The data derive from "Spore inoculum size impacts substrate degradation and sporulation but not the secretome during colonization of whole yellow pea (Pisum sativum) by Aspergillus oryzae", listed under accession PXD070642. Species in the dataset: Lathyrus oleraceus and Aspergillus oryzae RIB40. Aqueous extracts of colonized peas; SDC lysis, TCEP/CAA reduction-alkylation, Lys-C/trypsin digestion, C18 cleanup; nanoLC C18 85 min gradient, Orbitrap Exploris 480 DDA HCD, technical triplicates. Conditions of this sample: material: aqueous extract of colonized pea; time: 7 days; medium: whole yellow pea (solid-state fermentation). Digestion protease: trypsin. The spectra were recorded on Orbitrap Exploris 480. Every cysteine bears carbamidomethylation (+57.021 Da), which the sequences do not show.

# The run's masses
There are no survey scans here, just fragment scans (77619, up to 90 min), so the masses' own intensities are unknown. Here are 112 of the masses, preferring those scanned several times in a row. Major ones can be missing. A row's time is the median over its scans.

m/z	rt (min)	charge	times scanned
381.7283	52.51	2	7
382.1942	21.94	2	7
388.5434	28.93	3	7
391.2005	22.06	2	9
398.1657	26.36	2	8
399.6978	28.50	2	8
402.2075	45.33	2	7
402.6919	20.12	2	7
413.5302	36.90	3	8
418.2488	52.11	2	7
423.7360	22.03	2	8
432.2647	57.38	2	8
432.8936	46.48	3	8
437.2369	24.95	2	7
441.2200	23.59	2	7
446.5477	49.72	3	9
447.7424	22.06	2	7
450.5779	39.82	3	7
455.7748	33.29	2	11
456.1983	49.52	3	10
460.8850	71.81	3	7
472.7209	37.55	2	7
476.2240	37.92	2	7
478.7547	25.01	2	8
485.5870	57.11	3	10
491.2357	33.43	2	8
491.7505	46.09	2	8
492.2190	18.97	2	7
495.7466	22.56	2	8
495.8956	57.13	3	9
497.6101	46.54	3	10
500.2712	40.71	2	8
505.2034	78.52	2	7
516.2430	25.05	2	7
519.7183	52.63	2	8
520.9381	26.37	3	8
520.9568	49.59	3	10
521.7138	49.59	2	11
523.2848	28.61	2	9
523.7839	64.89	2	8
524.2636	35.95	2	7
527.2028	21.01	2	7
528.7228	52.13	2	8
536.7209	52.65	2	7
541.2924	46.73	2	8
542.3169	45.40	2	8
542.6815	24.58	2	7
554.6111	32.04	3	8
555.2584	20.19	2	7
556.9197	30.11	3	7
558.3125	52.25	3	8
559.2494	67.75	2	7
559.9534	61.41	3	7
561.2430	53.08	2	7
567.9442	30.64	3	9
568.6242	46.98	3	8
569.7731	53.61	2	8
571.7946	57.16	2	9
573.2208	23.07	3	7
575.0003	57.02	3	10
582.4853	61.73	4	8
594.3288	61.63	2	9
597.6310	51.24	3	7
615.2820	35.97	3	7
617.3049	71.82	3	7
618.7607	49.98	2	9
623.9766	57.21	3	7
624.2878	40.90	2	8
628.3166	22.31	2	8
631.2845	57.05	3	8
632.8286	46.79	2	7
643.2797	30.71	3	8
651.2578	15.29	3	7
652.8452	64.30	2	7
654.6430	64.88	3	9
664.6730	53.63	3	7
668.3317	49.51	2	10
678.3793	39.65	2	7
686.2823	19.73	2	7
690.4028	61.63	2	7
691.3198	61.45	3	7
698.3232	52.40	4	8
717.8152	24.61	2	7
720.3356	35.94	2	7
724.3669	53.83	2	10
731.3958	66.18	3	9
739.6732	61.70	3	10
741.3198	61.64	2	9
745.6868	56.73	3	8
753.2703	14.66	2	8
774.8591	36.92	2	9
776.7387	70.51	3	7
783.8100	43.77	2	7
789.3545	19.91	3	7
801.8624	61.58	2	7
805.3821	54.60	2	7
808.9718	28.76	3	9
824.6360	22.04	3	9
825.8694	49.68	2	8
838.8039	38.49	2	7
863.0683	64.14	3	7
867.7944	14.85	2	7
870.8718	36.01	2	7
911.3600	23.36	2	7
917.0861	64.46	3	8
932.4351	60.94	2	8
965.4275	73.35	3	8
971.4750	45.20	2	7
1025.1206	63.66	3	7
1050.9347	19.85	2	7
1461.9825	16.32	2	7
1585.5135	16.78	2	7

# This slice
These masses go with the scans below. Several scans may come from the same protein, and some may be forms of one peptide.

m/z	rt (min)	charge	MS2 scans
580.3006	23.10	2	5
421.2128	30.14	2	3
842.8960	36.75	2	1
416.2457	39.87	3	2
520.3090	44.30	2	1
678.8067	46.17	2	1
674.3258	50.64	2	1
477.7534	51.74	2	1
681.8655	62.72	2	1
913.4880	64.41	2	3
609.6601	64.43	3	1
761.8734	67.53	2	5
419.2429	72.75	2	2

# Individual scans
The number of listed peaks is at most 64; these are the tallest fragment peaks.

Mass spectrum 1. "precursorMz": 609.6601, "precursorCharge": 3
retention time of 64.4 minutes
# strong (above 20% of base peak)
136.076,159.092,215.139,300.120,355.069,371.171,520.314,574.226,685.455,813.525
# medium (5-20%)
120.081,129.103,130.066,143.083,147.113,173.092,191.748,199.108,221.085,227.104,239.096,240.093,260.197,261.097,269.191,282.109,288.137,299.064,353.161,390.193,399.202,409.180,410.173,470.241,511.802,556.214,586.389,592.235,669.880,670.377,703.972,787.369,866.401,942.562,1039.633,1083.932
Fragment ions:
  129.103 y1-H2O
  147.113 y1
  159.092 immonium W
  260.197 y2
  282.109 internal PSD-H2O
  288.137 b2
  300.120 internal PSD
  371.171 b3-H2O
  470.241 b4-H2O
  511.802 y9-NH3²⁺
  520.314 y9²⁺
  586.389 y5
  669.880 y12²⁺
  670.377 y12²⁺ M+1
  685.455 y6
  787.369 b7
  813.525 y7
  866.401 b8-H2O
  942.562 y8
  1039.633 y9
Call: WTTVPSDPEQVNIVLK as its M+1 isotope (near certain, 99%)

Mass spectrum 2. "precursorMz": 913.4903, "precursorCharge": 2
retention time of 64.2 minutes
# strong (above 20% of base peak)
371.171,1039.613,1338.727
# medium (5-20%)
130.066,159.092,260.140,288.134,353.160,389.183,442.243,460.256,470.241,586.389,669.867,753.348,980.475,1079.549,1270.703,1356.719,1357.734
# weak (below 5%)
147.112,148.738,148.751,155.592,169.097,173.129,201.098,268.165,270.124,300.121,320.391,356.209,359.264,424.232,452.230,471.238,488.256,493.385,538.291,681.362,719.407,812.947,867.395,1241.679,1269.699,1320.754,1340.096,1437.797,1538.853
Fragment ions:
  147.112 y1
  159.092 immonium W
  260.140 a2
  270.124 b2-H2O
  288.134 b2
  300.121 internal PSD
  359.264 y3
  371.171 b3-H2O
  389.183 b3
  460.256 a4
  470.241 b4-H2O
  488.256 b4
  586.389 y5
  669.867 y12²⁺
  719.407 y13²⁺
  1039.613 y9
  1241.679 y11
  1338.727 y12
  1437.797 y13
  1538.853 y14
Call: WTTVPSDPEQVNIVLK (near certain, 99%)

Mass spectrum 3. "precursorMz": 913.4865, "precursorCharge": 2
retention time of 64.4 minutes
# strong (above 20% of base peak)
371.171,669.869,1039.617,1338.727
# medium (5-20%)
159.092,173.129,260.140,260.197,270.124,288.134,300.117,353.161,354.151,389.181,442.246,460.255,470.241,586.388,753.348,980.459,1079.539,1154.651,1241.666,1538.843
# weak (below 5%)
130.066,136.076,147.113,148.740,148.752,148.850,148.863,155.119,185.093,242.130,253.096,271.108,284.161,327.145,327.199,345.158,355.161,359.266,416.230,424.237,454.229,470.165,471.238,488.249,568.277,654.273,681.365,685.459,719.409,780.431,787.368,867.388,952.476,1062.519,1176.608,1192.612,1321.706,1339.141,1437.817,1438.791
Same precursor as scan 2 and at about the same time. Recurring here: scan 2's y5, y9, y11, y12, y12²⁺, y13, y13²⁺ and y14.
Fragment ions:
  147.113 y1
  159.092 immonium W
  185.093 internal PS
  260.140 a2
  260.197 y2
  270.124 b2-H2O
  284.161 internal VPS
  288.134 b2
  300.117 internal PSD
  355.161 internal PEQ
  359.266 y3
  371.171 b3-H2O
  389.181 b3
  454.229 internal PEQV
  460.255 a4
  470.241 b4-H2O
  488.249 b4
  568.277 internal PEQVN
  586.388 y5
  654.273 internal PSDPEQ
  669.869 y12²⁺
  685.459 y6
  719.409 y13²⁺
  787.368 b7
  1039.617 y9
  1154.651 y10
  1241.666 y11
  1321.706 y12-NH3
  1338.727 y12
  1437.817 y13
  1538.843 y14
Call: WTTVPSDPEQVNIVLK (near certain, 99%)

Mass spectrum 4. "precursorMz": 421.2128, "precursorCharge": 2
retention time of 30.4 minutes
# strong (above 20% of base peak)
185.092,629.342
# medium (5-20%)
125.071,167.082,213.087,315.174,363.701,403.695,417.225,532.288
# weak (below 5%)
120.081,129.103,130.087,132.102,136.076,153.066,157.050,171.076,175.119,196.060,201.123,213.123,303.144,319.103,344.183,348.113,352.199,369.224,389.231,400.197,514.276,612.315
Fragment ions:
  129.103 y1-H2O
  130.087 y1-NH3
  185.092 a2
  213.087 b2
  315.174 y5²⁺
  363.701 y6²⁺
  514.276 y4-H2O
  532.288 y4
  612.315 y5-NH3
  629.342 y5
Call: DPPKPCK (very likely, 85%); none of these (long shot, 15%)

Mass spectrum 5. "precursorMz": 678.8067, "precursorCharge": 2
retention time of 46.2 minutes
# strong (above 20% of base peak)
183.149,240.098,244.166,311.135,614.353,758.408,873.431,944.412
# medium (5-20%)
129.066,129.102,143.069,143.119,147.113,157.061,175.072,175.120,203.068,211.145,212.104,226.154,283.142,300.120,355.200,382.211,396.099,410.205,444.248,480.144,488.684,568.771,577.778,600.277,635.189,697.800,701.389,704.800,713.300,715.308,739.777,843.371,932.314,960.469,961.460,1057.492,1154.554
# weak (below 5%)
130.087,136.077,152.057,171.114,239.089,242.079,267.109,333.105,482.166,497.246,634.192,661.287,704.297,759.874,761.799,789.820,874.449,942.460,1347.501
Fragment ions:
  136.077 immonium Y
  175.072 a2
  175.120 y1
  203.068 b2
  300.120 b3
  568.771 y9-H2O²⁺
  577.778 y9²⁺
  600.277 y4
  715.308 y5
  843.371 y6
  944.412 y7
  1057.492 y8
  1154.554 y9
Call: SDPITQDDFYR (near certain, 99%)

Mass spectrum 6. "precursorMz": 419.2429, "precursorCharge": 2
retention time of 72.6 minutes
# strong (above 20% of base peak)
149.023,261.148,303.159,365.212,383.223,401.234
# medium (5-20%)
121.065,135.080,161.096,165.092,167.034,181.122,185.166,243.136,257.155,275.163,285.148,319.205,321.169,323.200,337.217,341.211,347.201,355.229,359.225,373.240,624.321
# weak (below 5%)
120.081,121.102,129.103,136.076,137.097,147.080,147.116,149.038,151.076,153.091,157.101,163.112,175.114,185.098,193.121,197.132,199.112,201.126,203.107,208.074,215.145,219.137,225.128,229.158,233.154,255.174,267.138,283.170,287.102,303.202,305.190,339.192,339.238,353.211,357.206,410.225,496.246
Fragment ions: none
Call: unassigned

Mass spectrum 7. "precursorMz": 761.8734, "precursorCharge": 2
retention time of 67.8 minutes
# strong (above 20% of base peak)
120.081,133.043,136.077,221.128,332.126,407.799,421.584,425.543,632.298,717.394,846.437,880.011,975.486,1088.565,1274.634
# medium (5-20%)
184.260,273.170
Fragment ions:
  120.081 immonium F
  221.128 a2
  717.394 y6
  846.437 y7
  975.486 y8
  1088.565 y9
  1274.634 y11
Call: TFGELEEVLQSDR (very likely, 90%)

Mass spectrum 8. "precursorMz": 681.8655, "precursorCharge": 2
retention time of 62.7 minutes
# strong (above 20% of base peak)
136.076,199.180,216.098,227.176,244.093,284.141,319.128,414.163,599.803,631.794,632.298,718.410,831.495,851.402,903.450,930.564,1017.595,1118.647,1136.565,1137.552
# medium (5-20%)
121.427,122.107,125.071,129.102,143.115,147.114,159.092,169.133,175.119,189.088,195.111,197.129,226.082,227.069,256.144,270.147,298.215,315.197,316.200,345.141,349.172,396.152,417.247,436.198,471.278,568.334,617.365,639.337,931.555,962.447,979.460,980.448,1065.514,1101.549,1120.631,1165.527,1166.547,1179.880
Fragment ions:
  175.119 y1
  189.088 internal TS
  216.098 a2
  226.082 b2-H2O
  227.069 b2-NH3
  244.093 b2
  345.141 b3
  414.163 b4-H2O
  417.247 y3
  617.365 y5
  718.410 y6
  831.495 y7
  930.564 y8
  1017.595 y9
  1118.647 y10
Call: NETSVLTTVLER as its M+1 isotope (near certain, 99%)

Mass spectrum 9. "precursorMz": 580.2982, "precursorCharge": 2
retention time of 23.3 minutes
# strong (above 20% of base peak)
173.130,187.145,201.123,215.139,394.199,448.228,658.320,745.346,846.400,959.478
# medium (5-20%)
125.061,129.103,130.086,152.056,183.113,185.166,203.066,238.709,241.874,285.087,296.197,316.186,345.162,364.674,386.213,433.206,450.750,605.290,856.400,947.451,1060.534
Fragment ions:
  129.103 y1-H2O
  130.086 y1-NH3
  173.130 a2
  183.113 b2-H2O
  187.145 internal TI-CO
  201.123 b2
  215.139 internal TI
  296.197 b3-H2O
  316.186 internal TIT
  433.206 y4
  658.320 y6
  745.346 y7
  846.400 y8
  959.478 y9
  1060.534 y10
Call: VTITSPQNGDK (near certain, 99%)

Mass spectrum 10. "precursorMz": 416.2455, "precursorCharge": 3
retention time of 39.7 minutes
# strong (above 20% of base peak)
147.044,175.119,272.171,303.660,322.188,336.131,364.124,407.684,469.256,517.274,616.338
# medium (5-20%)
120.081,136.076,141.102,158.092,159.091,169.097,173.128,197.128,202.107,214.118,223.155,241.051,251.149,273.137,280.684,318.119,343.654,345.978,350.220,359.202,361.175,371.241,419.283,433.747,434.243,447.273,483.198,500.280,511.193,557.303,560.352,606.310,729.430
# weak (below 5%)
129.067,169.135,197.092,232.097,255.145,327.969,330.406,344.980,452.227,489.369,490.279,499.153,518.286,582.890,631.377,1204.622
Fragment ions:
  141.102 a2
  158.092 y1-NH3
  169.097 b2
  175.119 y1
  359.202 y3
  433.747 y8²⁺
  490.279 y9²⁺
  517.274 y5
  616.338 y6
  729.430 y7
Call: APVIHIVGTPSR (very likely, 90%); APVIHIVGTSPR (long shot, 5%)

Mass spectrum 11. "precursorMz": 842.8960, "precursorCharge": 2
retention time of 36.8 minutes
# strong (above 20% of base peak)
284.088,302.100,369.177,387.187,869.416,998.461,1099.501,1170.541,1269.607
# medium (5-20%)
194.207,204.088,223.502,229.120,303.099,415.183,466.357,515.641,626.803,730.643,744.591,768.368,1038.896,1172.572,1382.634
Fragment ions:
  229.120 internal DI
  284.088 b3-H2O
  302.100 b3
  387.187 a4
  415.183 b4
  626.803 y13-NH3²⁺
  768.368 y8
  869.416 y9
  998.461 y10
  1099.501 y11
  1170.541 y12
  1269.607 y13
Call: EGDIVATETGTASYGGR as its M+1 isotope (very likely, 90%)

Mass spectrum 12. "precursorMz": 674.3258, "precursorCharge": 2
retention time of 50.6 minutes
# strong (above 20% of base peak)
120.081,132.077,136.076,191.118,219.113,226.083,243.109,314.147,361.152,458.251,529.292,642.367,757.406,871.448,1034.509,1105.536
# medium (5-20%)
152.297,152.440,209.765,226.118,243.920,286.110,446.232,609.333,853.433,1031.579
Fragment ions:
  136.076 immonium Y
  226.083 b2-NH3
  243.109 b2
  314.147 b3
  458.251 y3
  529.292 y4
  642.367 y5
  757.406 y6
  853.433 y7-H2O
  871.448 y7
  1034.509 y8
  1105.536 y9
Call: NQAYNDIAPWR (near certain, 99%)

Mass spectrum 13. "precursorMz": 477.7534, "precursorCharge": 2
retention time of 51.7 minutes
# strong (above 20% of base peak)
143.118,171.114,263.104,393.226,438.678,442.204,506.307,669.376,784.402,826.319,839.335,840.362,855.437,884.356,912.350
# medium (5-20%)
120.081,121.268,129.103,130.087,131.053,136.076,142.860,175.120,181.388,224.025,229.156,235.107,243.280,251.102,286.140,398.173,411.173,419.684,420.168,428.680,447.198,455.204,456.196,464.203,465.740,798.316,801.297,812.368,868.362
Fragment ions:
  120.081 immonium F
  136.076 immonium Y
  143.118 a2
  171.114 b2
  175.120 y1
  286.140 b3
  393.226 y3
  506.307 y4
  669.376 y5
  784.402 y6
  855.437 y7
Call: VADYLFAR (near certain, 99%)

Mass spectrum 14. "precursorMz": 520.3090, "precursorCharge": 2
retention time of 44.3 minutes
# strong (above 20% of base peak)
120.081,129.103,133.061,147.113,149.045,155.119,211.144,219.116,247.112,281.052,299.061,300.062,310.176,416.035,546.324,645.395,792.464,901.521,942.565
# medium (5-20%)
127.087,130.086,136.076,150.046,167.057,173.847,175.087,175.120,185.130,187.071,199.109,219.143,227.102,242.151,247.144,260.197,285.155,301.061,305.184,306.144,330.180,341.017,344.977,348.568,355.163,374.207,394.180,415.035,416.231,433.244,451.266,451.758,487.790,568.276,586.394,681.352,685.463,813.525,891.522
Relative to scan 3, this peptide measures about 786.36 Da lighter. Recurring here: that scan's y1, y2, y5 and y6.
Fragment ions:
  129.103 y1-H2O
  130.086 y1-NH3
  147.113 y1
  199.109 a2
  227.102 b2
  260.197 y2
  355.163 b3
  568.276 b5
  586.394 y5
  681.352 b6
  685.463 y6
  813.525 y7
  942.565 y8
Call: PEQVNIVLK (near certain, 99%)

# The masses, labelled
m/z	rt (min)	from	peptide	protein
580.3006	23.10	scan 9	VTITSPQNGDK	DNA, SC003 (Q2UM41)
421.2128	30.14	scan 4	DPPKPCK	DNA, SC003 (Q2UM41)
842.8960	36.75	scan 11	EGDIVATETGTASYGGR as its M+1 isotope	Pyruvate decarboxylase (Q2U768)
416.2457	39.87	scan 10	APVIHIVGTPSR	Pyruvate decarboxylase (Q2U768)
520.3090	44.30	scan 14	PEQVNIVLK	DNA, SC003 (Q2UM41)
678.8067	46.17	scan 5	SDPITQDDFYR	Pyruvate decarboxylase (Q2U768)
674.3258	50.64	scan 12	NQAYNDIAPWR	Pyruvate decarboxylase (Q2U768)
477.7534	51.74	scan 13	VADYLFAR	Pyruvate decarboxylase (Q2U768)
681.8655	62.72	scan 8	NETSVLTTVLER as its M+1 isotope	Pyruvate decarboxylase (Q2U768)
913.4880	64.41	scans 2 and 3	WTTVPSDPEQVNIVLK	DNA, SC003 (Q2UM41)
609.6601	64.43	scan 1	WTTVPSDPEQVNIVLK as its M+1 isotope	DNA, SC003 (Q2UM41)
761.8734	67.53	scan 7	TFGELEEVLQSDR	Pyruvate decarboxylase (Q2U768)
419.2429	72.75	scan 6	unlabelled	-

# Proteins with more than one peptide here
- Scans 1, 2, 3, 4, 9 and 14: 4 peptides of DNA, SC003 (AO090003000150, Q2UM41). These scans cover residues 19-29, 40-55 and 117-123 of its 295 residues.
- Scans 5, 7, 8, 10, 11, 12 and 13: 7 peptides of Pyruvate decarboxylase (AO090124000047, Q2U768). These scans cover residues 13-20, 99-110, 202-213, 368-378, 386-402, 500-510 and 534-546 of its 583 residues.